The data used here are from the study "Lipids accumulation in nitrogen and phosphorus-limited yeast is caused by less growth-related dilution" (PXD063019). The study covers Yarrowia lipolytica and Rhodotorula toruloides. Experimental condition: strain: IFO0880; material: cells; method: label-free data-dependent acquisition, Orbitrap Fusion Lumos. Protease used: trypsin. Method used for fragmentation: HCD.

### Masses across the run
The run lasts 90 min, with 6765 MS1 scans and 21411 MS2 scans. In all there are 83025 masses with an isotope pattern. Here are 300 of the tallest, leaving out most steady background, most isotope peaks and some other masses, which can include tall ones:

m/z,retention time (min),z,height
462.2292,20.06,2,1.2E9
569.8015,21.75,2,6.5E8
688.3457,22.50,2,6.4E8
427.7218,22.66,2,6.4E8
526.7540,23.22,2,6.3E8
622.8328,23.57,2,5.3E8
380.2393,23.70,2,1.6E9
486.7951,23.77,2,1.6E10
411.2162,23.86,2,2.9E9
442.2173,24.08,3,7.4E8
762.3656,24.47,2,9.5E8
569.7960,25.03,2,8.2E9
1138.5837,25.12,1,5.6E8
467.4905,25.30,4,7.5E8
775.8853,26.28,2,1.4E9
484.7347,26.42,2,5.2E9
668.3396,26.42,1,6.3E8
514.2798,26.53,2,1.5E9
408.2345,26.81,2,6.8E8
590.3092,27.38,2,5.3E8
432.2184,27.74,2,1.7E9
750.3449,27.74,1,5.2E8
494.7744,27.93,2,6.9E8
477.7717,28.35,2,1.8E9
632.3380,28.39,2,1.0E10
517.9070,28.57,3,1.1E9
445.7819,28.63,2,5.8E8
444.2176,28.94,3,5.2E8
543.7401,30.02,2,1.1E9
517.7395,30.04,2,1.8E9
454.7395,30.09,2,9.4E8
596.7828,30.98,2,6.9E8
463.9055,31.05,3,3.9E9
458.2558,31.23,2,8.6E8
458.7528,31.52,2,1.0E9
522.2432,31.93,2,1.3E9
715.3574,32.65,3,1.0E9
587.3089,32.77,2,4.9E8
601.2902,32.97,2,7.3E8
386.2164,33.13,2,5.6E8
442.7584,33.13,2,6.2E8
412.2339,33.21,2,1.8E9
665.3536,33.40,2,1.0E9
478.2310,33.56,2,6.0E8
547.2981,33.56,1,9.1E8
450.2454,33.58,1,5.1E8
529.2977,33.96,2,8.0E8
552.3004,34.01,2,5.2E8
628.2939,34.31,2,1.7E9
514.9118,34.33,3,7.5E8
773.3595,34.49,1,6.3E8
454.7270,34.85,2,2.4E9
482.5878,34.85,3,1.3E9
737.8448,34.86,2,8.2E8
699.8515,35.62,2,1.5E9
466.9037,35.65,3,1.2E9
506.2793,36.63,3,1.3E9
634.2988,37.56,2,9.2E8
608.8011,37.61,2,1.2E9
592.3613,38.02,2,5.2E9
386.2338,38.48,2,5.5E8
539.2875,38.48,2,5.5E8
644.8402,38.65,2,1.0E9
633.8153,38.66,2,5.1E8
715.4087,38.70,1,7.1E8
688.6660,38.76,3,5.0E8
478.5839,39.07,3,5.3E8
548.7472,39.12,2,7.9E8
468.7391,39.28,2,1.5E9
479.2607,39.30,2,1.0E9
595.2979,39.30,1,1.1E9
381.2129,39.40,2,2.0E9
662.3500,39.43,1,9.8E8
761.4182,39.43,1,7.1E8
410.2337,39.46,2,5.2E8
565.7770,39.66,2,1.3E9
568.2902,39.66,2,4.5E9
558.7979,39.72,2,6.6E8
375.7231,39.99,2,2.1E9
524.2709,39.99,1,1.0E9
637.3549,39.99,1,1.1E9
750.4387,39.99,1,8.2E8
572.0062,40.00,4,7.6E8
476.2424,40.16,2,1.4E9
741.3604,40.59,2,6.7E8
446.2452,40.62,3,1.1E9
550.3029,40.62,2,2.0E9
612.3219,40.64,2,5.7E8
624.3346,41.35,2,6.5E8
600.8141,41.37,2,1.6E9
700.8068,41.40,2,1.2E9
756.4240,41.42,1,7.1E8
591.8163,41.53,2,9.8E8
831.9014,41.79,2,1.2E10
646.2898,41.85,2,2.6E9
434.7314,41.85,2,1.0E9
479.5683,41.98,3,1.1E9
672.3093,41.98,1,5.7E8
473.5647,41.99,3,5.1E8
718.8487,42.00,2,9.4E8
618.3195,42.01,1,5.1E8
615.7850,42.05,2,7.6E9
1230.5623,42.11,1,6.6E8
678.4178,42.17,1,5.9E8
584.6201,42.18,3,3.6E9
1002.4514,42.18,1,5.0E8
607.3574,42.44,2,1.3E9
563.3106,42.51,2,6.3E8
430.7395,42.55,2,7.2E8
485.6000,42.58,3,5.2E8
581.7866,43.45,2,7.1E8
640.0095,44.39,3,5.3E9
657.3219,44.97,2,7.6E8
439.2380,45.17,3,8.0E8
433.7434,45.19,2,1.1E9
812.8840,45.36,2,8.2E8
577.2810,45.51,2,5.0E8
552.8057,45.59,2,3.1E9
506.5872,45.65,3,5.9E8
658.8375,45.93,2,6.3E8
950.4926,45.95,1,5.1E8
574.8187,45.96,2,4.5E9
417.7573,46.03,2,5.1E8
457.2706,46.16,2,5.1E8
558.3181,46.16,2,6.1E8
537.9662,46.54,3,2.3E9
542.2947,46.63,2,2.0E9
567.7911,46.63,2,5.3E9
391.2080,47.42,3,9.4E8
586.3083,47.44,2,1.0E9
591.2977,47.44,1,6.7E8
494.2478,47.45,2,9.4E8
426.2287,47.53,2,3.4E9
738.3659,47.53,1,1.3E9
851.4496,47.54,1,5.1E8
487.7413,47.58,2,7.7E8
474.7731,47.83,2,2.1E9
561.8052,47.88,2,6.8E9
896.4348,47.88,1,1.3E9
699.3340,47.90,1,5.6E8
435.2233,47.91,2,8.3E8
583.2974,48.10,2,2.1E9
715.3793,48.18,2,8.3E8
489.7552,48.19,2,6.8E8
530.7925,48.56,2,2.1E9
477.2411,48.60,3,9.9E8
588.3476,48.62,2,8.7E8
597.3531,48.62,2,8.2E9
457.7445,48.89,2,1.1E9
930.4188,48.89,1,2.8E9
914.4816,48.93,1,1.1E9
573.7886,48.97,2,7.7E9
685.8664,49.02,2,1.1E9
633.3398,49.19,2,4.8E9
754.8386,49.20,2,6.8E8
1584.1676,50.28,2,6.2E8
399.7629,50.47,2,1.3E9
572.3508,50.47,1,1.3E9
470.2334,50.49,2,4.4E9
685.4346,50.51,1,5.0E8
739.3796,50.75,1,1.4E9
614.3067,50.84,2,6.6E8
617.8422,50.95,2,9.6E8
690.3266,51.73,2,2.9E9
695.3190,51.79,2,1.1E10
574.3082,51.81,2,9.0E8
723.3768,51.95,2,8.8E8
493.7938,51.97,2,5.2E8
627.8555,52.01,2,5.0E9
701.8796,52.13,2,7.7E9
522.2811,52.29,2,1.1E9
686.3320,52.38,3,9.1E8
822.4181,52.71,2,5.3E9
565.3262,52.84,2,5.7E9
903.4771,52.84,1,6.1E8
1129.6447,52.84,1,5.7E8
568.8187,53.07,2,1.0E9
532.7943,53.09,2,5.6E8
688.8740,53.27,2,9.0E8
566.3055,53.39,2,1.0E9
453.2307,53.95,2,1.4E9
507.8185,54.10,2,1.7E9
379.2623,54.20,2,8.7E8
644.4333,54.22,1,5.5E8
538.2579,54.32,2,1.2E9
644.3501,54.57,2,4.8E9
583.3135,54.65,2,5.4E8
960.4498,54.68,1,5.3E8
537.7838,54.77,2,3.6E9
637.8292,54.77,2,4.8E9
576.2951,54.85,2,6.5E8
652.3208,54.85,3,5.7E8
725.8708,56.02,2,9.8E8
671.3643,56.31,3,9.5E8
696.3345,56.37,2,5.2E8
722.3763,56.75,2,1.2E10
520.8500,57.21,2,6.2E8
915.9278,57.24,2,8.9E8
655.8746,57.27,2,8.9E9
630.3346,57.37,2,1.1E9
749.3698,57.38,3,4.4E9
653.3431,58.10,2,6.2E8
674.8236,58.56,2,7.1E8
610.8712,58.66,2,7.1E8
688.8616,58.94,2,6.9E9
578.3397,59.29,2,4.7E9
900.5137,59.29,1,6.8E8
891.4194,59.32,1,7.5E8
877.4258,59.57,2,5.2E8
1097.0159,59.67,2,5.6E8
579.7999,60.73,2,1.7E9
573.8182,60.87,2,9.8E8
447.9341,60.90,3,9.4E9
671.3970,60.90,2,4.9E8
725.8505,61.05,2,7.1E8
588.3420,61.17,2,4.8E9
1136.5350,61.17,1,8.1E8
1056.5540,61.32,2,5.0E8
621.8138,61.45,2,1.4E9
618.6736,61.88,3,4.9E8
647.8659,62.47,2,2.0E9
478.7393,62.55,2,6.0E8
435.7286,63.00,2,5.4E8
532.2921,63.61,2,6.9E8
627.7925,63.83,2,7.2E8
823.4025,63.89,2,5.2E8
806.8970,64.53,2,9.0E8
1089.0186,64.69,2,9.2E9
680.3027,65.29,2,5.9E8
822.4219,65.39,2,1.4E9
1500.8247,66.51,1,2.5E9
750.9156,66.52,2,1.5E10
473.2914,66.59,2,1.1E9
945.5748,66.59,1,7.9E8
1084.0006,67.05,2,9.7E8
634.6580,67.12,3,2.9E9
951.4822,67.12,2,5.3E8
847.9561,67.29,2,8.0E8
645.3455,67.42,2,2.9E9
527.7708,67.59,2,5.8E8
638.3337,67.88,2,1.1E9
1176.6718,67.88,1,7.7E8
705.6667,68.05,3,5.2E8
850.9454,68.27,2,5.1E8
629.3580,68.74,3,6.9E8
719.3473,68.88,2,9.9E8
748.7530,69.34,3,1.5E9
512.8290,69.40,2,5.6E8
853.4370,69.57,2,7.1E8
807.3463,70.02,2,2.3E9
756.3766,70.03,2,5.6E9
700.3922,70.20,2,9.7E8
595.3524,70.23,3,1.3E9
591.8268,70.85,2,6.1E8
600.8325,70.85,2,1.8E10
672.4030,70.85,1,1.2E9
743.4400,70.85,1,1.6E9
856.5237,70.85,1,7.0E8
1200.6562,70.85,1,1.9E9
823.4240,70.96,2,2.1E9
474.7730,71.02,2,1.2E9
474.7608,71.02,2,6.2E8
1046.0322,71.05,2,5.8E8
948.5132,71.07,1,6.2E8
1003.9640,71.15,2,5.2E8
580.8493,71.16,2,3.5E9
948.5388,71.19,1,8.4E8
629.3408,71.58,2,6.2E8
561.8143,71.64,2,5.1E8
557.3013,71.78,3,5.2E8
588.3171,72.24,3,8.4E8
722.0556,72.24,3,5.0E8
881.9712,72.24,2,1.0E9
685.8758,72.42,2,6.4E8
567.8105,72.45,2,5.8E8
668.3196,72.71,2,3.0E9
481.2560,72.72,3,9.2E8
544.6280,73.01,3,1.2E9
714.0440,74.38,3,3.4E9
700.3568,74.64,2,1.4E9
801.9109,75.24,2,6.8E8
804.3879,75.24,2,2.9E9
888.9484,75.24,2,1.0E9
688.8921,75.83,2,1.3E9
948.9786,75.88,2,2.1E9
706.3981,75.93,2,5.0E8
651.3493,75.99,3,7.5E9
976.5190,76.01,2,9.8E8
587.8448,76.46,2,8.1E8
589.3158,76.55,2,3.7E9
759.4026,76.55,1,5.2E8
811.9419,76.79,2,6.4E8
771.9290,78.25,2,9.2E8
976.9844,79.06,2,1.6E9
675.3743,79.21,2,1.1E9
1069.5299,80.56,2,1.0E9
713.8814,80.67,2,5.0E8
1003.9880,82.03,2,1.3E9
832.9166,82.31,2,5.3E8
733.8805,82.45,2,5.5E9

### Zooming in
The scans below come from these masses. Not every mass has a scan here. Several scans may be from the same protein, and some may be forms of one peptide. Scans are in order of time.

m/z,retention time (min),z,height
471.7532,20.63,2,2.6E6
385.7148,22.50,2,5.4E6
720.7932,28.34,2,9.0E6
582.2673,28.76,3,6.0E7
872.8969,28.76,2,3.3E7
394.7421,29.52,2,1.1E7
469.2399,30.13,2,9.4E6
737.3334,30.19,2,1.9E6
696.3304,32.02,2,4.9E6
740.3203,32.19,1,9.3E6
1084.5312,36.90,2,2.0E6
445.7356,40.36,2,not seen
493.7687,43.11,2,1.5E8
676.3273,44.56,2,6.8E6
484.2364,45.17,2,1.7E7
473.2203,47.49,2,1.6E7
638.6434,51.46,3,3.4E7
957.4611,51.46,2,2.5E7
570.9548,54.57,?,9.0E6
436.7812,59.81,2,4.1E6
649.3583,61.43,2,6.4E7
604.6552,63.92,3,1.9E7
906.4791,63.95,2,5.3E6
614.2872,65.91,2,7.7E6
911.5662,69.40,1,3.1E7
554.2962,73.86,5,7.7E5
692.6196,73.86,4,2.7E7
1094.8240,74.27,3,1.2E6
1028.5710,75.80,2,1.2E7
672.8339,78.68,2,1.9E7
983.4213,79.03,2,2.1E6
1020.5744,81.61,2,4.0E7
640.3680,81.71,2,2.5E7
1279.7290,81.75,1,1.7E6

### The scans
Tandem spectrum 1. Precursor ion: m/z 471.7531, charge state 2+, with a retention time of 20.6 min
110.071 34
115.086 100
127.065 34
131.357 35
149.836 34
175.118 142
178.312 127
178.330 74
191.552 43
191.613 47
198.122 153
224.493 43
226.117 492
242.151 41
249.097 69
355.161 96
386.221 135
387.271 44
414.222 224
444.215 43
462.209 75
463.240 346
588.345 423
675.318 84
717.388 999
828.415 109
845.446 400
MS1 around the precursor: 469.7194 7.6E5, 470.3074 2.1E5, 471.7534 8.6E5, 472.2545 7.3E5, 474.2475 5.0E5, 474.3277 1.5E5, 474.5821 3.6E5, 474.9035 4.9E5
Rank 1: PQEGGSIVR
Probability: 0.99
Annotated peaks: {"y1": 175.118, "a2": 198.122, "b2": 226.117, "b3": 355.161, "y3": 387.271, "y8-H2O++": 414.222, "parent-NH3++": 463.240, "y6": 588.345, "y7": 717.388, "y8-NH3": 828.415, "y8": 845.446}

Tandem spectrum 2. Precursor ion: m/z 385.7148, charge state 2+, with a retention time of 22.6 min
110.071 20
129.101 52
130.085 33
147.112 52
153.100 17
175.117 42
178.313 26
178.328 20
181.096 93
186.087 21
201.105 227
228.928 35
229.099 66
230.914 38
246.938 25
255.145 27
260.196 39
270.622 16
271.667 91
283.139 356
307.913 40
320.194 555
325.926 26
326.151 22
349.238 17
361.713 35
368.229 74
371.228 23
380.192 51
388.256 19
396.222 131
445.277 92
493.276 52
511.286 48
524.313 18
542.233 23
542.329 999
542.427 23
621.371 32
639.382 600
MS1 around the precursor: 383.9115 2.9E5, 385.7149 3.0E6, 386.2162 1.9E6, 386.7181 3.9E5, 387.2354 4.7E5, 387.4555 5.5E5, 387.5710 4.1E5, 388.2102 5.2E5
Rank 1: MPPGQIK
Probability: 0.99
Annotated peaks: {"y1-H2O": 129.101, "y1-NH3": 130.085, "y1": 147.112, "internal GQ": 186.087, "a2": 201.105, "b2": 229.099, "y2": 260.196, "y5++": 271.667, "internal PGQ": 283.139, "y6++": 320.194, "b3": 326.151, "y3-NH3": 371.228, "internal PPGQ": 380.192, "y3": 388.256, "internal PGQI": 396.222, "y4": 445.277, "internal PPGQI": 493.276, "y5": 542.329, "y6": 639.382}

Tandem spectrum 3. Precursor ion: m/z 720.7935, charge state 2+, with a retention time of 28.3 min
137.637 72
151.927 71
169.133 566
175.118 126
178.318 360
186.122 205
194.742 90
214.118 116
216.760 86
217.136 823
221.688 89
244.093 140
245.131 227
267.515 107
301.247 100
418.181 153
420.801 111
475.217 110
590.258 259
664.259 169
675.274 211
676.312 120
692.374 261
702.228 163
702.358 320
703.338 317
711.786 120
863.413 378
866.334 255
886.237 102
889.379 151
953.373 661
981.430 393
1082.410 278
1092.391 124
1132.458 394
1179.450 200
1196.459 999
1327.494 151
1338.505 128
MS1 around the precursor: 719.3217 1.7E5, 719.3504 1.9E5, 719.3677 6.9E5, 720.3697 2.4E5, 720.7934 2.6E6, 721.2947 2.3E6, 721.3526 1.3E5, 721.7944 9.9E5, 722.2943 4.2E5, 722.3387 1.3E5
Rank 1: LMNESM(+15.99)ESC(+125.05)QK
Probability: 0.99
Annotated peaks: {"a2": 217.136, "internal NE": 244.093, "b2": 245.131, "y4": 590.258, "y10++": 664.259, "parent-H2O++": 711.786, "y6": 866.334, "y7": 953.373, "y8": 1082.410, "y9-CH4SO": 1132.458, "y9-NH3": 1179.450, "y9": 1196.459, "y10": 1327.494}

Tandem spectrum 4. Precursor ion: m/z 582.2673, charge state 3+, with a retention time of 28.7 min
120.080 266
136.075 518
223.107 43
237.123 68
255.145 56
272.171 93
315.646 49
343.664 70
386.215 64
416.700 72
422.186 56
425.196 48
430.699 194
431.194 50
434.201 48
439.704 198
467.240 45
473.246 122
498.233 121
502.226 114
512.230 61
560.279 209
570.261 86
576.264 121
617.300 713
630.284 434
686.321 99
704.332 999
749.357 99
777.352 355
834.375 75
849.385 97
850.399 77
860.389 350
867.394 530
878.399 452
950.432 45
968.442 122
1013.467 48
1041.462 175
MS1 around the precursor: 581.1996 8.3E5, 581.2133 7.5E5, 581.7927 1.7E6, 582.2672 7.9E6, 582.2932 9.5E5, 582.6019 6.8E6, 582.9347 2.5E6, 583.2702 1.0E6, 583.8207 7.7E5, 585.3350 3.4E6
Rank 1: DRTEQFTYSGSSNPR
Probability: 0.99
Annotated peaks: {"imm(F)": 120.080, "imm(Y)": 136.075, "y2-NH3": 255.145, "y2": 272.171, "b5++": 315.646, "y7-H2O++": 343.664, "y3": 386.215, "y8-H2O++": 425.196, "b7-H2O++": 430.699, "b7-NH3++": 431.194, "y8++": 434.201, "b7++": 439.704, "y4": 473.246, "b4": 502.226, "b8-H2O++": 512.230, "y5": 560.279, "parent-H2O+++": 576.264, "y6": 617.300, "b5": 630.284, "y7-H2O": 686.321, "y7": 704.332, "a6": 749.357, "b6": 777.352, "y8-H2O": 849.385, "b7-H2O": 860.389, "y8": 867.394, "b7": 878.399, "y9-H2O": 950.432, "y9": 968.442, "a8": 1013.467, "b8": 1041.462}

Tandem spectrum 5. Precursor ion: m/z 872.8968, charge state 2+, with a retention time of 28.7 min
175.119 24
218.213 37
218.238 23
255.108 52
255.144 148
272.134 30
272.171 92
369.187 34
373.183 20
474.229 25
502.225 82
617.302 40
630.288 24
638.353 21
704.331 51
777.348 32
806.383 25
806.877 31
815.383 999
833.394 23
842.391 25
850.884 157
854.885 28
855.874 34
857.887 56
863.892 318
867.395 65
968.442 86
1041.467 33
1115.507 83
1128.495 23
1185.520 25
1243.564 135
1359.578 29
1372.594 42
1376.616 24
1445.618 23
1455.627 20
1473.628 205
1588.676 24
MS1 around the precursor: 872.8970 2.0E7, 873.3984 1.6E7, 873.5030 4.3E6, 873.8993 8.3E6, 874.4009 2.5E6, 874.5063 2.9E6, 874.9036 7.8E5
Same neutral mass as scan 4, at another charge and at about the same time. The peaks in common include scan 4's b5, b6, b8, y2, y6, y7, y8 and y9.
Rank 1: DRTEQFTYSGSSNPR
Probability: 0.99
Annotated peaks: {"y1": 175.119, "b2-NH3": 255.108, "y2-NH3": 255.144, "b2": 272.134, "y2": 272.171, "y3-NH3": 369.187, "b3": 373.183, "a4": 474.229, "b4": 502.225, "y6": 617.302, "b5": 630.288, "y7": 704.331, "b6": 777.348, "y14-H2O++": 806.383, "y14-NH3++": 806.877, "y14++": 815.383, "parent-H2O++": 863.892, "y8": 867.395, "y9": 968.442, "b8": 1041.467, "y10": 1115.507, "b9": 1128.495, "b10": 1185.520, "y11": 1243.564, "b12": 1359.578, "a13": 1445.618, "b13-H2O": 1455.627, "b13": 1473.628}

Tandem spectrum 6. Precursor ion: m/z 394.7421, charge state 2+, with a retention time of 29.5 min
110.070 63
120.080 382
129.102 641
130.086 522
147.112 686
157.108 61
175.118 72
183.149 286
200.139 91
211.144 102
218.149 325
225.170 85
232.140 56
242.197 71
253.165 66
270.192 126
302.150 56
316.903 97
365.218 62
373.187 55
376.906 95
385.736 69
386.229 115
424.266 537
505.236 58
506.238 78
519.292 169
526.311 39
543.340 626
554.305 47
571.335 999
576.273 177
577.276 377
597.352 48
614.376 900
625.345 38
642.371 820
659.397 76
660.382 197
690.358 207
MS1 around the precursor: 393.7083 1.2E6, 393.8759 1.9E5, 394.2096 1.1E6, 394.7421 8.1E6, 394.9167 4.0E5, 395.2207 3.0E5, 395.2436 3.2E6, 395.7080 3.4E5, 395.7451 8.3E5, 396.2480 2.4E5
Rank 1: RLPGFAK
Probability: 0.98
Annotated peaks: {"imm(F)": 120.080, "y1-H2O": 129.102, "y1-NH3": 130.086, "y1": 147.112, "internal LP-CO": 183.149, "y2-H2O": 200.139, "internal LP": 211.144, "y2": 218.149, "a2": 242.197, "b2-NH3": 253.165, "b2": 270.192, "internal PGF": 302.150, "y3": 365.218, "internal PGFA": 373.187, "parent-H2O++": 385.736, "parent-NH3++": 386.229, "b4": 424.266, "y5": 519.292, "a5": 543.340, "b5-NH3": 554.305, "b5": 571.335, "a6": 614.376, "b6-NH3": 625.345, "b6": 642.371}

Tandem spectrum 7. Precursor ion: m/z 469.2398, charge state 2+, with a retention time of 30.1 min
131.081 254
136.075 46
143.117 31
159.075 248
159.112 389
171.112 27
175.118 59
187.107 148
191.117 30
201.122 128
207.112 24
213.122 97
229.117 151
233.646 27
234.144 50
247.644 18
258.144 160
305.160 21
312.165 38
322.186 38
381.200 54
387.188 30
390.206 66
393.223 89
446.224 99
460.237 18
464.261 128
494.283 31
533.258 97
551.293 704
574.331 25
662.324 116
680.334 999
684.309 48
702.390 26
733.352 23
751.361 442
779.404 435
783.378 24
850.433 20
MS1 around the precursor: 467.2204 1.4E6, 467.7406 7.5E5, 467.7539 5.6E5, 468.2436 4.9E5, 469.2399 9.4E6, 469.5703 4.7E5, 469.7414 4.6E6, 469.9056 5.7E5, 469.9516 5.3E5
Rank 1: SAVESAAFR
Probability: 0.99
Annotated peaks: {"a2": 131.081, "internal AV-CO": 143.117, "b2": 159.075, "internal AV": 171.112, "y1": 175.118, "internal VE-CO": 201.122, "internal VE": 229.117, "b3": 258.144, "y2-NH3": 305.160, "y2": 322.186, "y7-H2O++": 381.200, "b4": 387.188, "y7++": 390.206, "y3": 393.223, "parent-H2O++": 460.237, "y4": 464.261, "y5": 551.293, "y6-H2O": 662.324, "y6": 680.334, "y7": 779.404, "y8": 850.433}

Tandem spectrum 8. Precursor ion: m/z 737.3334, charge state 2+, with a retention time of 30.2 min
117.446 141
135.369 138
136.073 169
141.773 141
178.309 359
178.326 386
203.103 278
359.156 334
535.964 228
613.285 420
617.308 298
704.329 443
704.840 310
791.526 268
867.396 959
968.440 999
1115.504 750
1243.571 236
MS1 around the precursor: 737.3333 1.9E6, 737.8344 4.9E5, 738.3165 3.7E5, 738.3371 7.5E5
Relative to scan 5, the neutral mass is about 271.13 Da lighter. Shared peaks include that scan's y6, y7, y8, y9, y10 and y11. Shifted by that mass: that scan's b5 to 359.156 (b3 here).
Rank 1: TEQFTYSGSSNPR
Probability: 0.99
Annotated peaks: {"imm(Y)": 136.073, "a2": 203.103, "b3": 359.156, "y11-H2O++": 613.285, "y6": 617.308, "y7": 704.329, "y8": 867.396, "y9": 968.440, "y10": 1115.504, "y11": 1243.571}

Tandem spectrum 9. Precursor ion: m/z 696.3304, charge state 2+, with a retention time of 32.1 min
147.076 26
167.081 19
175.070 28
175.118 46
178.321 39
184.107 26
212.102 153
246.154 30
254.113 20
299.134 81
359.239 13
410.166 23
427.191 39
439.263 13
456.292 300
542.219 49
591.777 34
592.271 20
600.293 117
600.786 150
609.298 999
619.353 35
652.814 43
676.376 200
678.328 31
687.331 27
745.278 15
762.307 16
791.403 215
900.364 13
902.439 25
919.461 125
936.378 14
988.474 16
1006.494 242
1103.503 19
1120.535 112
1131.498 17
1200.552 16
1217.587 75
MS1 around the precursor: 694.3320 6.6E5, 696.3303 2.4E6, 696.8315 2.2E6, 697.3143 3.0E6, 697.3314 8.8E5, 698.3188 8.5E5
Rank 1: SSPNSQDGYPLAR
Probability: 0.99
Annotated peaks: {"a2": 147.076, "b2": 175.070, "y1": 175.118, "internal PN-CO": 184.107, "internal PN": 212.102, "y2": 246.154, "b3-H2O": 254.113, "internal SPN": 299.134, "y3": 359.239, "internal PNSQ": 427.191, "y4-NH3": 439.263, "y4": 456.292, "internal PNSQD": 542.219, "y11-H2O++": 600.293, "y11-NH3++": 600.786, "y11++": 609.298, "y5": 619.353, "y12++": 652.814, "y6": 676.376, "parent-H2O++": 687.331, "y7": 791.403, "y8-NH3": 902.439, "y8": 919.461, "y9-H2O": 988.474, "y9": 1006.494, "y10-NH3": 1103.503, "y10": 1120.535, "y11-NH3": 1200.552, "y11": 1217.587}

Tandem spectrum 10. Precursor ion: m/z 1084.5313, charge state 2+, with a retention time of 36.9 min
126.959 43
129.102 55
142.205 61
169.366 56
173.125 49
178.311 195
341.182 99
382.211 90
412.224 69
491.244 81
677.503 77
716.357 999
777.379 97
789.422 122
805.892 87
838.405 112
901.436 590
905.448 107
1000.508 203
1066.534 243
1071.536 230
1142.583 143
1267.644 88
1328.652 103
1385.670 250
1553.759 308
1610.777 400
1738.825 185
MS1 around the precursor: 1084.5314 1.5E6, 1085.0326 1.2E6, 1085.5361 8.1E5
Rank 1: SASIAGAGPAGGEAAVGQPQQESK
Probability: 0.99
Annotated peaks: {"y1-H2O": 129.102, "b4-H2O": 341.182, "internal VGQP": 382.211, "b5-H2O": 412.224, "y4": 491.244, "y6": 716.357, "y16++": 777.379, "y17++": 805.892, "y8": 901.436, "y20++": 905.448, "y9": 1000.508, "y10": 1071.536, "y11": 1142.583, "b16": 1267.644, "y13": 1328.652, "y14": 1385.670, "y16": 1553.759, "y17": 1610.777, "y19": 1738.825}

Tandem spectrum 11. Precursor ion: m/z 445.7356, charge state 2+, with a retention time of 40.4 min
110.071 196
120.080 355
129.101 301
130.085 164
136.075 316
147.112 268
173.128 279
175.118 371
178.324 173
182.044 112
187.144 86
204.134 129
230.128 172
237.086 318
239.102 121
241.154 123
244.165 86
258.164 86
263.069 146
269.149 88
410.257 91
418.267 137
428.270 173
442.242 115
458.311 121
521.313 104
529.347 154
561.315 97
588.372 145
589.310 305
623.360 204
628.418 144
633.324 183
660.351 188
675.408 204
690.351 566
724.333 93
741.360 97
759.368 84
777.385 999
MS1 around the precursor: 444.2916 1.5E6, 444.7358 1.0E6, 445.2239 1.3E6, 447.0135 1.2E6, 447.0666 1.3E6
Rank 1: LSTC(+125.05)TLK
Probability: 0.85
Annotated peaks: {"y1-H2O": 129.101, "y1-NH3": 130.085, "y1": 147.112, "a2": 173.128, "y4": 589.310, "y5": 690.351, "y6-H2O": 759.368, "y6": 777.385}
Likely co-fragmented peptide: SRPTFASGIATVK (3+), giving y4 418.267, b4 442.242, y6 588.372, b6 660.351, y7 675.408

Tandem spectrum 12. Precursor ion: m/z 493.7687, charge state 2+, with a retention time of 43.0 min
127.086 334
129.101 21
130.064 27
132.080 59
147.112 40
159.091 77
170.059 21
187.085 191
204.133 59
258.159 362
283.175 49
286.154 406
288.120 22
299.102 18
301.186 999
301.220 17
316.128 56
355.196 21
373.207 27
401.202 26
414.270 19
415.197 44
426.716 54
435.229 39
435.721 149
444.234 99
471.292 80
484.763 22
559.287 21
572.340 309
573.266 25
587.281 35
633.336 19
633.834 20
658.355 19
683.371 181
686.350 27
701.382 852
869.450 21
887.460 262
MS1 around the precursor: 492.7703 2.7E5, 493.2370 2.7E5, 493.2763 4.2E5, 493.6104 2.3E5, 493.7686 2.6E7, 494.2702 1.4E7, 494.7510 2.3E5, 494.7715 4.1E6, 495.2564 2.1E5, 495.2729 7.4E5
Rank 1: VWETGIPGK
Probability: 0.99
Annotated peaks: {"y1-H2O": 129.101, "y1": 147.112, "imm(W)": 159.091, "y2": 204.133, "a2": 258.159, "y3-H2O": 283.175, "b2": 286.154, "internal ETG": 288.120, "y3": 301.186, "internal WE": 316.128, "internal ETGI": 401.202, "y4": 414.270, "b3": 415.197, "y8-H2O++": 435.229, "y8-NH3++": 435.721, "y8++": 444.234, "y5": 471.292, "parent-H2O++": 484.763, "y6": 572.340, "b5": 573.266, "a6": 658.355, "y7-H2O": 683.371, "b6": 686.350, "y7": 701.382, "y8-H2O": 869.450, "y8": 887.460}

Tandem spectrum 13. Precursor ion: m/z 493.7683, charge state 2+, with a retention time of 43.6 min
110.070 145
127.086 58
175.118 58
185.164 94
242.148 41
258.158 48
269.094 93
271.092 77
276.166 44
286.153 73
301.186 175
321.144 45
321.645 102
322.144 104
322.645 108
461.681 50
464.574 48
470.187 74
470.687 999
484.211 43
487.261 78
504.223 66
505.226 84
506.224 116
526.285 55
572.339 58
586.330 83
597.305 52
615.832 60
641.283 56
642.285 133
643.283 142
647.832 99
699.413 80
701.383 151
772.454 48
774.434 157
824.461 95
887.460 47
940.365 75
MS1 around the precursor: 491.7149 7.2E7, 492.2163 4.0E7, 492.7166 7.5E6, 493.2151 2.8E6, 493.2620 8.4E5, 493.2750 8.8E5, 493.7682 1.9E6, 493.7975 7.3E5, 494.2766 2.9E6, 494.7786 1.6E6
Same precursor as scan 12. The peaks in common include that scan's b2, y3, y6, y7 and y8.
Rank 1: VWETGIPGK
Probability: 0.90
Annotated peaks: {"a2": 258.158, "b2": 286.153, "y3": 301.186, "y6": 572.339, "y7": 701.383, "y8": 887.460}

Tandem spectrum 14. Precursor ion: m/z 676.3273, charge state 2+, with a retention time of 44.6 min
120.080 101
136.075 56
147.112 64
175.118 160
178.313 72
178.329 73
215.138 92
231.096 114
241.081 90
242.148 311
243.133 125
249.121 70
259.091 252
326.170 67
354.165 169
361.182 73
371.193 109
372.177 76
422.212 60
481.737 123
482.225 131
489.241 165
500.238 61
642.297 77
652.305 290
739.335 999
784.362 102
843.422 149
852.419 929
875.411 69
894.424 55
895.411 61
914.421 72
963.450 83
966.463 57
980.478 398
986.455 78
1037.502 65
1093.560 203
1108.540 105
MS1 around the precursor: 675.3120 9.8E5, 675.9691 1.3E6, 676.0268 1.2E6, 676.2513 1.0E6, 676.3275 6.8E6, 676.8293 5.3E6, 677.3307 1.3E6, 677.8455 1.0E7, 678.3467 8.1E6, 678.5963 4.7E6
Rank 1: EELQLSYQADR
Probability: 0.99
Annotated peaks: {"imm(Y)": 136.075, "y1": 175.118, "internal EL-CO": 215.138, "a2": 231.096, "b2-H2O": 241.081, "internal LQ": 242.148, "internal EL": 243.133, "b2": 259.091, "b3-H2O": 354.165, "y3": 361.182, "internal ELQ": 371.193, "b3": 372.177, "y8-H2O++": 481.737, "b4-H2O": 482.225, "y4": 489.241, "b4": 500.238, "y5": 652.305, "y6": 739.335, "y7": 852.419, "y8-NH3": 963.450, "y8": 980.478, "y9": 1093.560}

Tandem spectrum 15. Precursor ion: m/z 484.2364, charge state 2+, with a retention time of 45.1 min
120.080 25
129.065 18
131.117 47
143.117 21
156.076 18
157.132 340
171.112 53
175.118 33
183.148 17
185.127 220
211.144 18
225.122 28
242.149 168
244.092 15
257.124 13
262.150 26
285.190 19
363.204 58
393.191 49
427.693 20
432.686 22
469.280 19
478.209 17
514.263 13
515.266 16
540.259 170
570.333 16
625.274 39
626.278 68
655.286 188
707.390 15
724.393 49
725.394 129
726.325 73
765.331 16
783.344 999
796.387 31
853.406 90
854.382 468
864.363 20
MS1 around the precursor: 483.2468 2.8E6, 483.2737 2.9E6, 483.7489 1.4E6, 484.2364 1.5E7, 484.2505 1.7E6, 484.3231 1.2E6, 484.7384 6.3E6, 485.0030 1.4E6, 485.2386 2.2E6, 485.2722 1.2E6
Rank 1: LAGADFMSR
Probability: 0.99
Annotated peaks: {"imm(F)": 120.080, "internal AG": 129.065, "a2": 157.132, "y1": 175.118, "b2": 185.127, "b3": 242.149, "internal GAD": 244.092, "y2": 262.150, "y3": 393.191, "y8++": 427.693, "y4": 540.259, "y5": 655.286, "y6": 726.325, "y7-H2O": 765.331, "y7": 783.344, "y8": 854.382}

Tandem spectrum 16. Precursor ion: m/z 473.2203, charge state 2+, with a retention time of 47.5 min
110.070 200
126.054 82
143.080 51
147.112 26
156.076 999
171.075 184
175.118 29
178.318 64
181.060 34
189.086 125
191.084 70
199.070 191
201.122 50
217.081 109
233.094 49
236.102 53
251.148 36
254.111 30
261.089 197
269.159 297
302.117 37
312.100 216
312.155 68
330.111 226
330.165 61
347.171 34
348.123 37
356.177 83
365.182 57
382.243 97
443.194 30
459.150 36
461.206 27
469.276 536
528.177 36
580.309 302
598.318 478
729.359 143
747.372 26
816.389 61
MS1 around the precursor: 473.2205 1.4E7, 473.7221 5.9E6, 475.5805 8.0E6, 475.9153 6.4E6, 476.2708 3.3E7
Rank 1: ESMESLIH
Probability: 0.99
Annotated peaks: {"imm(H)": 110.070, "y1": 156.076, "a2": 189.086, "b2-H2O": 199.070, "internal SL": 201.122, "b2": 217.081, "internal ME-CO": 233.094, "y2-H2O": 251.148, "internal ME": 261.089, "y2": 269.159, "internal ESL-H2O": 312.155, "b3-H2O": 330.111, "internal ESL": 330.165, "b3": 348.123, "y6-H2O++": 356.177, "y6++": 365.182, "y3": 382.243, "b4-H2O": 459.150, "internal MESL": 461.206, "y4": 469.276, "y5-H2O": 580.309, "y5": 598.318, "y6": 729.359, "y7": 816.389}

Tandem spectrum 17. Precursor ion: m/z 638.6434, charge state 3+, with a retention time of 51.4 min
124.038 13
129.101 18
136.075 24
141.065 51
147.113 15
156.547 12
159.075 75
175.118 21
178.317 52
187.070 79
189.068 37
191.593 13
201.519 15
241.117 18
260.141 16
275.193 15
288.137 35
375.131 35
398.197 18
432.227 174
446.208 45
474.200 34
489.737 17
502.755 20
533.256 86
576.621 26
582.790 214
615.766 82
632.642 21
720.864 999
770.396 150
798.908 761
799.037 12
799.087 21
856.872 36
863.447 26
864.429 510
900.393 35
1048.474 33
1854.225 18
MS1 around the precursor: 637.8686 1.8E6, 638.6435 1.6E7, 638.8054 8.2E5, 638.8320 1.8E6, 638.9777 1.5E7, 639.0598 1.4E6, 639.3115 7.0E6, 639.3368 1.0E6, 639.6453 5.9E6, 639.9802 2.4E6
Rank 1: GEMGVYLVSDGTNRPYR
Probability: 0.99
Annotated peaks: {"imm(Y)": 136.075, "a2": 159.075, "y1": 175.118, "b2": 187.070, "internal MG": 189.068, "internal MGV": 288.137, "b4": 375.131, "y7++": 432.227, "a5": 446.208, "b5": 474.200, "y8++": 489.737, "y9++": 533.256, "y15+++": 576.621, "y10++": 582.790, "parent-H2O+++": 632.642, "y12++": 720.864, "y13++": 770.396, "y14++": 798.908, "y7": 863.447, "y15++": 864.429, "y9-NH3": 1048.474}

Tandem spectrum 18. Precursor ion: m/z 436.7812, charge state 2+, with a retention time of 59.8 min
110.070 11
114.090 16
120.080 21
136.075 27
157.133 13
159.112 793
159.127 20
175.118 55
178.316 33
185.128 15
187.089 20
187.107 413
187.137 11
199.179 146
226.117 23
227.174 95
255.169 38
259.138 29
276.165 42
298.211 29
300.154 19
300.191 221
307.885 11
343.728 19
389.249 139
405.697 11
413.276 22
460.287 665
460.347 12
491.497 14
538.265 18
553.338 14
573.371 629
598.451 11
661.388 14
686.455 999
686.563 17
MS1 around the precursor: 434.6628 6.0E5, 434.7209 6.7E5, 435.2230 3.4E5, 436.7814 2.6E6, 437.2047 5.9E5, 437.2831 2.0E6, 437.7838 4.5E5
Rank 1: SVLLALTR
Probability: 0.99
Annotated peaks: {"internal LA-CO": 157.133, "a2": 159.112, "y1": 175.118, "internal LA": 185.128, "b2": 187.107, "internal LL-CO": 199.179, "internal LL": 227.174, "y2-NH3": 259.138, "y2": 276.165, "internal LLA": 298.211, "b3": 300.191, "y6++": 343.728, "y3": 389.249, "b4": 413.276, "y4": 460.287, "y5": 573.371, "y6": 686.455}

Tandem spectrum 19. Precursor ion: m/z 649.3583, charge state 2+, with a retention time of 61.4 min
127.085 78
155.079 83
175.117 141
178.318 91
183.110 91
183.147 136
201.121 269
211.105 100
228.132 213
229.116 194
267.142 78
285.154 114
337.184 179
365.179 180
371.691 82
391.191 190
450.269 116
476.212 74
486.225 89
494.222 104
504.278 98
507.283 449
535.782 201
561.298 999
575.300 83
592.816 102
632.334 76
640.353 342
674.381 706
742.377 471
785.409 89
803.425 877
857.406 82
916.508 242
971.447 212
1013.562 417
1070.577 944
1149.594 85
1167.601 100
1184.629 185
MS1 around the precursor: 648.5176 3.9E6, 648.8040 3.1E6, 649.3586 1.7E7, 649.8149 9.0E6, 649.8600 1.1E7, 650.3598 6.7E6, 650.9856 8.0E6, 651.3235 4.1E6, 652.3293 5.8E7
Rank 1: INGPIELGLSER
Probability: 0.99
Annotated peaks: {"internal GP-CO": 127.085, "internal GP": 155.079, "y1": 175.117, "internal LS-H2O": 183.110, "internal LS": 201.121, "b2-NH3": 211.105, "b2": 228.132, "b3-H2O": 267.142, "b3": 285.154, "b4-NH3": 365.179, "y3": 391.191, "y4": 504.278, "y9++": 507.283, "y5": 561.298, "y11++": 592.816, "parent-H2O++": 640.353, "y6": 674.381, "y7-H2O": 785.409, "y7": 803.425, "y8": 916.508, "y9": 1013.562, "y10": 1070.577, "y11-NH3": 1167.601, "y11": 1184.629}

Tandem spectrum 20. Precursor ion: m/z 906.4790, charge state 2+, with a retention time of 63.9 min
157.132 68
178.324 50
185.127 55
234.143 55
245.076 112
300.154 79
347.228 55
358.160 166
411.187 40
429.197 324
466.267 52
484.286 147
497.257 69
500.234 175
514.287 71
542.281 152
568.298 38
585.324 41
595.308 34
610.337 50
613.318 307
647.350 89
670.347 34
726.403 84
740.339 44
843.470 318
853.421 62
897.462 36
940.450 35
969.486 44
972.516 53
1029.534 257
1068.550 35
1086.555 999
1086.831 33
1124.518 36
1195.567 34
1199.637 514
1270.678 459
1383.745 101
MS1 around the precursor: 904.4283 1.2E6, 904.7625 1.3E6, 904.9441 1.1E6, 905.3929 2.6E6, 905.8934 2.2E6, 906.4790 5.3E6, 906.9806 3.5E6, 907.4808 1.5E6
Rank 1: AIDELALGGEPVYHLSK
Probability: 0.99
Annotated peaks: {"a2": 157.132, "b2": 185.127, "y2": 234.143, "internal DE": 245.076, "b3": 300.154, "y3": 347.228, "internal IDE": 358.160, "b4-H2O": 411.187, "b4": 429.197, "y4": 484.286, "a5": 514.287, "b5": 542.281, "a6": 585.324, "b6-H2O": 595.308, "internal PVYHL": 610.337, "b6": 613.318, "y5": 647.350, "b7": 726.403, "y7": 843.470, "b10": 969.486, "y8": 972.516, "y9": 1029.534, "y10-H2O": 1068.550, "y10": 1086.555, "y11": 1199.637, "y12": 1270.678}

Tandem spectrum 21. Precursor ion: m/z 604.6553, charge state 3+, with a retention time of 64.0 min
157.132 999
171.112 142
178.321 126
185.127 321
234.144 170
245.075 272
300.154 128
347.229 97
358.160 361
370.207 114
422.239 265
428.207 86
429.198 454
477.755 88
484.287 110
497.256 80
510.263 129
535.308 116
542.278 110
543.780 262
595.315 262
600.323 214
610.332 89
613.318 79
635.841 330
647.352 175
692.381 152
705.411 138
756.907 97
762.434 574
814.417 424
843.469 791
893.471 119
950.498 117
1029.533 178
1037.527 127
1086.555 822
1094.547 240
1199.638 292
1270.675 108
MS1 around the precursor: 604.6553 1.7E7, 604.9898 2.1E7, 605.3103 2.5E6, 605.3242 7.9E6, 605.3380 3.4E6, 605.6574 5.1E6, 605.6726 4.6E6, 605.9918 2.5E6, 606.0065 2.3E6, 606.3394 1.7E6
Same neutral mass as scan 20, in a different charge state and at about the same time. Recurring here: that scan's y3, y4, y5, y7, y9, y10, y11 and y12.
Rank 1: AIDELALGGEPVYHLSK
Probability: 0.99
Annotated peaks: {"a2": 157.132, "internal LG": 171.112, "b2": 185.127, "y2": 234.144, "internal DE": 245.075, "b3": 300.154, "y3": 347.229, "internal IDE": 358.160, "y7++": 422.239, "b4": 429.198, "y8-H2O++": 477.755, "y4": 484.287, "b5": 542.278, "y10++": 543.780, "y11++": 600.323, "internal PVYHL": 610.332, "b6": 613.318, "y12++": 635.841, "y5": 647.352, "y13++": 692.381, "y14++": 756.907, "y15++": 814.417, "y7": 843.469, "y9": 1029.533, "y10": 1086.555, "y11": 1199.638, "y12": 1270.675}

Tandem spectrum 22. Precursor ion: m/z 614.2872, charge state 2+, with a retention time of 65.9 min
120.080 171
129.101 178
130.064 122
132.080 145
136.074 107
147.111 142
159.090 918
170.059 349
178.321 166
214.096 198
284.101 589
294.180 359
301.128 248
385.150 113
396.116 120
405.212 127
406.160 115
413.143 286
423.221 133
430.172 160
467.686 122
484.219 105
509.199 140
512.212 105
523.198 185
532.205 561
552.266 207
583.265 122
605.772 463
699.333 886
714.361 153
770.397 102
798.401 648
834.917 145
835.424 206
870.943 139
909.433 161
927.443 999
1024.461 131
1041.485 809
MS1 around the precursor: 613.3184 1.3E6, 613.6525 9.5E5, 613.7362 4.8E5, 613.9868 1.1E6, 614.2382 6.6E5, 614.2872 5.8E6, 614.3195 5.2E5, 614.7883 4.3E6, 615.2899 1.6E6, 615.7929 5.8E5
Rank 1: WNEVFEEFK
Probability: 0.99
Annotated peaks: {"imm(F)": 120.080, "y1-H2O": 129.101, "y1": 147.111, "imm(W)": 159.090, "b2-NH3": 284.101, "y2": 294.180, "b2": 301.128, "y3-H2O": 405.212, "internal FEE": 406.160, "b3-NH3": 413.143, "y3": 423.221, "b3": 430.172, "b4-NH3": 512.212, "y4": 552.266, "parent-NH3++": 605.772, "y5": 699.333, "y6": 798.401, "y7-H2O": 909.433, "y7": 927.443, "y8-NH3": 1024.461, "y8": 1041.485}

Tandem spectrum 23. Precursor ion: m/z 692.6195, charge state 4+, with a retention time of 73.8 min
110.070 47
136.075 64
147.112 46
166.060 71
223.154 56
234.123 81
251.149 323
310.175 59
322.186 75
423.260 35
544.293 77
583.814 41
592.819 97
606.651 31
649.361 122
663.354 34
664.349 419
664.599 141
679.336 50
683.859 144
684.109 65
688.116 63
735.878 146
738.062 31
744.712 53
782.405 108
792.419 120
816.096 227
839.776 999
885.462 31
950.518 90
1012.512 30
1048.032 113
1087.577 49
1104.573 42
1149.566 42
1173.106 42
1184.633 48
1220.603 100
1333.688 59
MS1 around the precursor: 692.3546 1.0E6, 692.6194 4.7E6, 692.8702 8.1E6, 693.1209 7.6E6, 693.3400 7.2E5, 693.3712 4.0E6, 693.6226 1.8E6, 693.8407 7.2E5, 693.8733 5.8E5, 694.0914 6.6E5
Rank 1: LHAAYVRPGGVAYDLPHGLLEDIYK
Probability: 0.99
Annotated peaks: {"imm(H)": 110.070, "imm(Y)": 136.075, "y1": 147.112, "a2": 223.154, "b2": 251.149, "y2": 310.175, "b3": 322.186, "y3": 423.260, "y9++": 544.293, "y10-H2O++": 583.814, "y10++": 592.819, "b17+++": 606.651, "y11++": 649.361, "b19+++": 663.354, "y24++++": 664.349, "y24++++ isotope": 664.599, "parent-H2O++++": 688.116, "b14++": 735.878, "y20+++": 738.062, "b22+++": 782.405, "b15++": 792.419, "y22+++": 816.096, "y23+++": 839.776, "y24+++": 885.462, "y8": 950.518, "y9": 1087.577, "b22++": 1173.106, "y10": 1184.633}

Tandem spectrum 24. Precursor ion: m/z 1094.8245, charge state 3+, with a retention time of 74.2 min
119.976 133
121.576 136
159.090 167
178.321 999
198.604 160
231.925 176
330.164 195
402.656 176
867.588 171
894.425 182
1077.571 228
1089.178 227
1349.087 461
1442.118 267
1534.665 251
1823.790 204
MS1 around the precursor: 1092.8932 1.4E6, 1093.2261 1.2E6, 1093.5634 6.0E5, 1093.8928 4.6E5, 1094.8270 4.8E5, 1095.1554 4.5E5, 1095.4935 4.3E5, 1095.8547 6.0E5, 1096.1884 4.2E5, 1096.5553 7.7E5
Rank 1: LTDAWSDEQIHYAGDSWDDGGAANLYGNLK
Probability: 0.60
Annotated peaks: {"imm(W)": 159.090, "b3": 330.164, "y11": 1077.571, "y28++": 1534.665, "y18": 1823.790}

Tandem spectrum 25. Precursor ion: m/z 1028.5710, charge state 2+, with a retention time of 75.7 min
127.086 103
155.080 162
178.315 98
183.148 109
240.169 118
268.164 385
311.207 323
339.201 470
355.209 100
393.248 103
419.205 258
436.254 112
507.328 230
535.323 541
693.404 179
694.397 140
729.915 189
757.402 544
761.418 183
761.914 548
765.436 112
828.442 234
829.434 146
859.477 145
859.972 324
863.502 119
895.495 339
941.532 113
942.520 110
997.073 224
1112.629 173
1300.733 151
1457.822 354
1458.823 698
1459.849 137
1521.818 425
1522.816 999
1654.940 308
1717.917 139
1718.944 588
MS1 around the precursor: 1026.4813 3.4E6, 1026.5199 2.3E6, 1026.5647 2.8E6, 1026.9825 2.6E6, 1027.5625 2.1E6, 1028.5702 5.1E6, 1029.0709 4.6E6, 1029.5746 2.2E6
Rank 1: GPIAPVPANQGLLAPLQPM(+15.99)R
Probability: 0.90
Annotated peaks: {"a2": 127.086, "b2": 155.080, "a3": 240.169, "b3": 268.164, "a4": 311.207, "b4": 339.201, "y3-CH4SO": 355.209, "y3": 419.205, "b5": 436.254, "a6": 507.328, "b6": 535.323, "y6-CH4SO": 693.404, "y6": 757.402, "y14++": 761.418, "y7": 828.442, "y16++": 859.477, "y8": 941.532, "y14-CH4SO": 1457.822, "y14": 1521.818, "y16": 1717.917}

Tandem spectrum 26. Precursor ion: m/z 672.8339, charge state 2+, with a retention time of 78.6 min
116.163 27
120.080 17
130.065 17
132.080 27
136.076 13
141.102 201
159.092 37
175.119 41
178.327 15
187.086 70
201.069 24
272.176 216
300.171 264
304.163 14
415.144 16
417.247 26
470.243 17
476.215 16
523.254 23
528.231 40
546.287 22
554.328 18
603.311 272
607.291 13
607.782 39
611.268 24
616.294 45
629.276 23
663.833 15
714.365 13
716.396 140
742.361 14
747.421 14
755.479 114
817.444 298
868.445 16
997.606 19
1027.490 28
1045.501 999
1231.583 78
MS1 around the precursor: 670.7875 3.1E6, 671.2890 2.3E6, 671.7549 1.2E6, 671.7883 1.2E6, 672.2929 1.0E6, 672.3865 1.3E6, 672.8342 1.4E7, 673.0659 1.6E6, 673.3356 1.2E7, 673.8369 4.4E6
Rank 1: LWC(+125.05)TLGELER
Probability: 0.99
Annotated peaks: {"imm(W)": 159.092, "y1": 175.119, "a2": 272.176, "b2": 300.171, "y2": 304.163, "internal WC(+125.05)": 415.144, "y3": 417.247, "y8++": 523.254, "b3": 528.231, "y4": 546.287, "y5": 603.311, "y9-H2O++": 607.291, "y9-NH3++": 607.782, "b4-H2O": 611.268, "y9++": 616.294, "b4": 629.276, "parent-H2O++": 663.833, "a5": 714.365, "y6": 716.396, "b5": 742.361, "y7": 817.444, "y8-H2O": 1027.490, "y8": 1045.501, "y9": 1231.583}

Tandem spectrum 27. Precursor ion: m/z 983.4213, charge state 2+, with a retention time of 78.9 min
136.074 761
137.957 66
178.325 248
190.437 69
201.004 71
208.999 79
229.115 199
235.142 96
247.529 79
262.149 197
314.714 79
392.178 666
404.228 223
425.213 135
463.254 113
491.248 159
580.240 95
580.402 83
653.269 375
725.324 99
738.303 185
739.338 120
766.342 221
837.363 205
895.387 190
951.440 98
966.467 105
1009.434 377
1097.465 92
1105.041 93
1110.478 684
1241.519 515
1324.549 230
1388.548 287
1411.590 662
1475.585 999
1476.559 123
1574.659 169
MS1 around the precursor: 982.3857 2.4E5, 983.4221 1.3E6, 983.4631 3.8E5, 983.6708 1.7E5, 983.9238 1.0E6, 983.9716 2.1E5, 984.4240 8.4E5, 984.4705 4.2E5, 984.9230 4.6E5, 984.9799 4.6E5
Rank 1: LDYVSM(+15.99)MTNELC(+125.05)YSR
Probability: 0.98
Annotated peaks: {"imm(Y)": 136.074, "b2": 229.115, "y2": 262.149, "b3": 392.178, "y3": 425.213, "a4": 463.254, "b4": 491.248, "y4": 653.269, "b6": 725.324, "y11++": 738.303, "y5": 766.342, "y6": 895.387, "y7": 1009.434, "y8": 1110.478, "y9": 1241.519, "y10-CH4SO": 1324.549, "y10": 1388.548, "y11-CH4SO": 1411.590, "y11": 1475.585, "y12": 1574.659}

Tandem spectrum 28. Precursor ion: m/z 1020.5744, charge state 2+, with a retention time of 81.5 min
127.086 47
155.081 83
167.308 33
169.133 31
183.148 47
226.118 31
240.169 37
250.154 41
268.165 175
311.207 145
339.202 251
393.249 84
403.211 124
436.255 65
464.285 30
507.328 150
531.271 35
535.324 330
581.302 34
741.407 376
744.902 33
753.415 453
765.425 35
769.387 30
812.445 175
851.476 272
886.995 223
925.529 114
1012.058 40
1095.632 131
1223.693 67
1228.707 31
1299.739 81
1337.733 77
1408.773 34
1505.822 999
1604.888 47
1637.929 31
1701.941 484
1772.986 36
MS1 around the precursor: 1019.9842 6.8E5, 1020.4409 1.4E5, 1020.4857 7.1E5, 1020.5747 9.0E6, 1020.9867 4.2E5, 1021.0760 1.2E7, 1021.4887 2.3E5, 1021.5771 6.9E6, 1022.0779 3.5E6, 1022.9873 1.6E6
Against scan 25, the neutral mass is about 15.99 Da lighter. The peaks in common include that scan's b2, b3, b4, b5 and b6. Shifted by that mass: scan 25's y3 to 403.211, y6 to 741.407, y7 to 812.445, y8 to 925.529, y14 to 1505.822.
Rank 1: GPIAPVPANQGLLAPLQPMR
Probability: 0.99
Annotated peaks: {"a2": 127.086, "b2": 155.081, "internal QP": 226.118, "a3": 240.169, "b3-H2O": 250.154, "b3": 268.165, "a4": 311.207, "b4": 339.202, "y3": 403.211, "b5": 436.255, "a6": 507.328, "y4": 531.271, "b6": 535.324, "internal PANQGL": 581.302, "y6": 741.407, "y14-NH3++": 744.902, "y14++": 753.415, "y7": 812.445, "y16++": 851.476, "y17++": 886.995, "y8": 925.529, "parent-NH3++": 1012.058, "y10": 1095.632, "y11": 1223.693, "b13": 1228.707, "b14": 1299.739, "y12": 1337.733, "y13": 1408.773, "y14": 1505.822, "y15": 1604.888, "b17": 1637.929, "y16": 1701.941, "y17": 1772.986}

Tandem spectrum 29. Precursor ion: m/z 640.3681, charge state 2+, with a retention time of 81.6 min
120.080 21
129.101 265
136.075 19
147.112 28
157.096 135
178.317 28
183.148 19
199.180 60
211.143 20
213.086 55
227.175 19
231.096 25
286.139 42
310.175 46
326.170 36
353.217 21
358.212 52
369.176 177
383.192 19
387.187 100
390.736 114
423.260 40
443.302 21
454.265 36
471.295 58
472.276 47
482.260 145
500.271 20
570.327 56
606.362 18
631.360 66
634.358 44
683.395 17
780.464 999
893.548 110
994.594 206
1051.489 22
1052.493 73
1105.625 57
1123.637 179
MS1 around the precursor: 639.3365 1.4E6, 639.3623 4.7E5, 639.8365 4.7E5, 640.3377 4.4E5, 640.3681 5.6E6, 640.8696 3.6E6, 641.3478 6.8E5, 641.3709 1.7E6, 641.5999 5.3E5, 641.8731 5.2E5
Rank 1: GVETIPIFLYK
Probability: 0.99
Annotated peaks: {"imm(F)": 120.080, "a2": 129.101, "imm(Y)": 136.075, "y1": 147.112, "b2": 157.096, "internal IP-CO": 183.148, "internal IP": 211.143, "internal ET-H2O": 213.086, "internal ET": 231.096, "b3": 286.139, "y2": 310.175, "internal PIF": 358.212, "b4-H2O": 369.176, "b4": 387.187, "y6++": 390.736, "y3": 423.260, "internal IPIF": 471.295, "a5": 472.276, "b5-H2O": 482.260, "b5": 500.271, "y4": 570.327, "parent-H2O++": 631.360, "internal PIFLY": 634.358, "y6": 780.464, "y7": 893.548, "y8": 994.594, "y9-H2O": 1105.625, "y9": 1123.637}

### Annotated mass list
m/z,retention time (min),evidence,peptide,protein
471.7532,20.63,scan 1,PQEGGSIVR,chitinase (A0A0K3CBQ9)
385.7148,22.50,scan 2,MPPGQIK,BY PROTMAP: gi|472588267|gb|EMS25739.1| NADH dehydrogenase (Ubiquinone) Fe-S protein 2 [Rhodosporidium toruloides NP11] gi|647396053|emb|CDR38075.1| RHTO0S03e03004g1_1 [Rhodosporidium toruloides] (A0A0K3CIH4)
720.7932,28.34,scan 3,LMNESM(+15.99)ESC(+125.05)QK,Galactokinase (A0A2T0AAD8)
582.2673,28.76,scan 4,DRTEQFTYSGSSNPR,BY PROTMAP: gi|647399930|emb|CDR44914.1| RHTO0S10e03114g2_1 [Rhodosporidium toruloides] (A0A0K3CCK3)
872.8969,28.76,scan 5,DRTEQFTYSGSSNPR,BY PROTMAP: gi|647399930|emb|CDR44914.1| RHTO0S10e03114g2_1 [Rhodosporidium toruloides] (A0A0K3CCK3)
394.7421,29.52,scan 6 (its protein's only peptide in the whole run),RLPGFAK,BY PROTMAP: gi|342318895|gb|EGU10851.1| putative Aif protein [Rhodotorula glutinis ATCC 204091] (A0A0K3CRB6) (rests on one peptide)
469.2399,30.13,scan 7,SAVESAAFR,BY PROTMAP: gi|647399930|emb|CDR44914.1| RHTO0S10e03114g2_1 [Rhodosporidium toruloides] (A0A0K3CCK3)
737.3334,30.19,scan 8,TEQFTYSGSSNPR,BY PROTMAP: gi|647399930|emb|CDR44914.1| RHTO0S10e03114g2_1 [Rhodosporidium toruloides] (A0A0K3CCK3)
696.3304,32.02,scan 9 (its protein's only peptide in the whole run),SSPNSQDGYPLAR,RHTO0S01e05402g1_1 (A0A061ADU6) (rests on one peptide)
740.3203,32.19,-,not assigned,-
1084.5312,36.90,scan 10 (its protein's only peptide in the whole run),SASIAGAGPAGGEAAVGQPQQESK,DUF788-domain-containing protein (A0A2T0A905) (rests on one peptide)
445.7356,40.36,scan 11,LSTC(+125.05)TLK,FGENESH: predicted gene_15.204 protein (A0A0K3CQS8)
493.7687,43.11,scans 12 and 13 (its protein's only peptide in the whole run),VWETGIPGK,SUMO-conjugating enzyme UBC9 (A0A511K933) (rests on one peptide)
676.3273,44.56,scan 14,EELQLSYQADR,Exocyst complex component SEC15 (A0A061BJX5)
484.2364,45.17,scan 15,LAGADFMSR,BY PROTMAP: gi|472588267|gb|EMS25739.1| NADH dehydrogenase (Ubiquinone) Fe-S protein 2 [Rhodosporidium toruloides NP11] gi|647396053|emb|CDR38075.1| RHTO0S03e03004g1_1 [Rhodosporidium toruloides] (A0A0K3CIH4)
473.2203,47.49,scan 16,ESMESLIH,BY PROTMAP: gi|472588267|gb|EMS25739.1| NADH dehydrogenase (Ubiquinone) Fe-S protein 2 [Rhodosporidium toruloides NP11] gi|647396053|emb|CDR38075.1| RHTO0S03e03004g1_1 [Rhodosporidium toruloides] (A0A0K3CIH4)
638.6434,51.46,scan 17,GEMGVYLVSDGTNRPYR,BY PROTMAP: gi|472588267|gb|EMS25739.1| NADH dehydrogenase (Ubiquinone) Fe-S protein 2 [Rhodosporidium toruloides NP11] gi|647396053|emb|CDR38075.1| RHTO0S03e03004g1_1 [Rhodosporidium toruloides] (A0A0K3CIH4)
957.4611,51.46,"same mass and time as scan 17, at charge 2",GEMGVYLVSDGTNRPYR,BY PROTMAP: gi|472588267|gb|EMS25739.1| NADH dehydrogenase (Ubiquinone) Fe-S protein 2 [Rhodosporidium toruloides NP11] gi|647396053|emb|CDR38075.1| RHTO0S03e03004g1_1 [Rhodosporidium toruloides] (A0A0K3CIH4)
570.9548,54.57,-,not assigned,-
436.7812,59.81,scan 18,SVLLALTR,Adenylate cyclase (A0A0K3C8T6)
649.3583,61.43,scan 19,INGPIELGLSER,Exocyst complex component SEC15 (A0A061BJX5)
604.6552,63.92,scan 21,AIDELALGGEPVYHLSK,Uncharacterized protein (A0A2T0A0L4)
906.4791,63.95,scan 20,AIDELALGGEPVYHLSK,Uncharacterized protein (A0A2T0A0L4)
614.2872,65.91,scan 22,WNEVFEEFK,Galactokinase (A0A2T0AAD8)
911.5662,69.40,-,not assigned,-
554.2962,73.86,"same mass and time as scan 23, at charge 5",LHAAYVRPGGVAYDLPHGLLEDIYK,BY PROTMAP: gi|472588267|gb|EMS25739.1| NADH dehydrogenase (Ubiquinone) Fe-S protein 2 [Rhodosporidium toruloides NP11] gi|647396053|emb|CDR38075.1| RHTO0S03e03004g1_1 [Rhodosporidium toruloides] (A0A0K3CIH4)
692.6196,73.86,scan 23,LHAAYVRPGGVAYDLPHGLLEDIYK,BY PROTMAP: gi|472588267|gb|EMS25739.1| NADH dehydrogenase (Ubiquinone) Fe-S protein 2 [Rhodosporidium toruloides NP11] gi|647396053|emb|CDR38075.1| RHTO0S03e03004g1_1 [Rhodosporidium toruloides] (A0A0K3CIH4)
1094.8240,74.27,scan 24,LTDAWSDEQIHYAGDSWDDGGAANLYGNLK (uncertain),"chitinase (A0A0K3CBQ9), if the peptide is right"
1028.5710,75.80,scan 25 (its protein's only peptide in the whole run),GPIAPVPANQGLLAPLQPM(+15.99)R,Actin cytoskeleton-regulatory complex protein SLA1 (A0A0K3C6B2) (rests on one peptide)
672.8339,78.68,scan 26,LWC(+125.05)TLGELER,Uncharacterized protein (A0A2T0A0L4)
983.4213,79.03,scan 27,LDYVSM(+15.99)MTNELC(+125.05)YSR,BY PROTMAP: gi|472588267|gb|EMS25739.1| NADH dehydrogenase (Ubiquinone) Fe-S protein 2 [Rhodosporidium toruloides NP11] gi|647396053|emb|CDR38075.1| RHTO0S03e03004g1_1 [Rhodosporidium toruloides] (A0A0K3CIH4)
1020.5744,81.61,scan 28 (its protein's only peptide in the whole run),GPIAPVPANQGLLAPLQPMR,Actin cytoskeleton-regulatory complex protein SLA1 (A0A0K3C6B2) (rests on one peptide)
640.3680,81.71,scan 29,GVETIPIFLYK,Adenylate cyclase (A0A0K3C8T6)
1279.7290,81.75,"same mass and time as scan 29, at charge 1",GVETIPIFLYK,Adenylate cyclase (A0A0K3C8T6)

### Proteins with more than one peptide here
- Scans 2, 15, 16, 17, 23 and 27: 6 peptides of BY PROTMAP: gi|472588267|gb|EMS25739.1| NADH dehydrogenase (Ubiquinone) Fe-S protein 2 [Rhodosporidium toruloides NP11] gi|647396053|emb|CDR38075.1| RHTO0S03e03004g1_1 [Rhodosporidium toruloides] (FGENESH: predicted gene_8.153, A0A0K3CIH4). These scans cover residues 149-163, 232-256, 361-367, 383-390, 415-431 and 442-450 of its 473 residues.
- Scans 3 and 22: 2 peptides of Galactokinase (AAT19DRAFT_13990, A0A2T0AAD8). These scans cover residues 63-71 and 550-560 of its 648 residues.
- Scans 4, 5, 7 and 8: 3 peptides of BY PROTMAP: gi|647399930|emb|CDR44914.1| RHTO0S10e03114g2_1 [Rhodosporidium toruloides] (FGENESH: predicted gene_6.272, A0A0K3CCK3). These scans cover residues 14-22 and 169-183 of its 378 residues.
- Scans 14 and 19: 2 peptides of Exocyst complex component SEC15 (RHTO0S_14e02080g, A0A061BJX5). These scans cover residues 253-264 and 296-306 of its 792 residues.
- Scans 18 and 29: 2 peptides of Adenylate cyclase (FGENESH: predicted gene_3.471, A0A0K3C8T6). These scans cover residues 634-644 and 1954-1961 of its 2009 residues.
- Scans 20, 21 and 26: 2 peptides of Uncharacterized protein (AAT19DRAFT_10426, A0A2T0A0L4). These scans cover residues 140-156 and 574-583 of its 950 residues.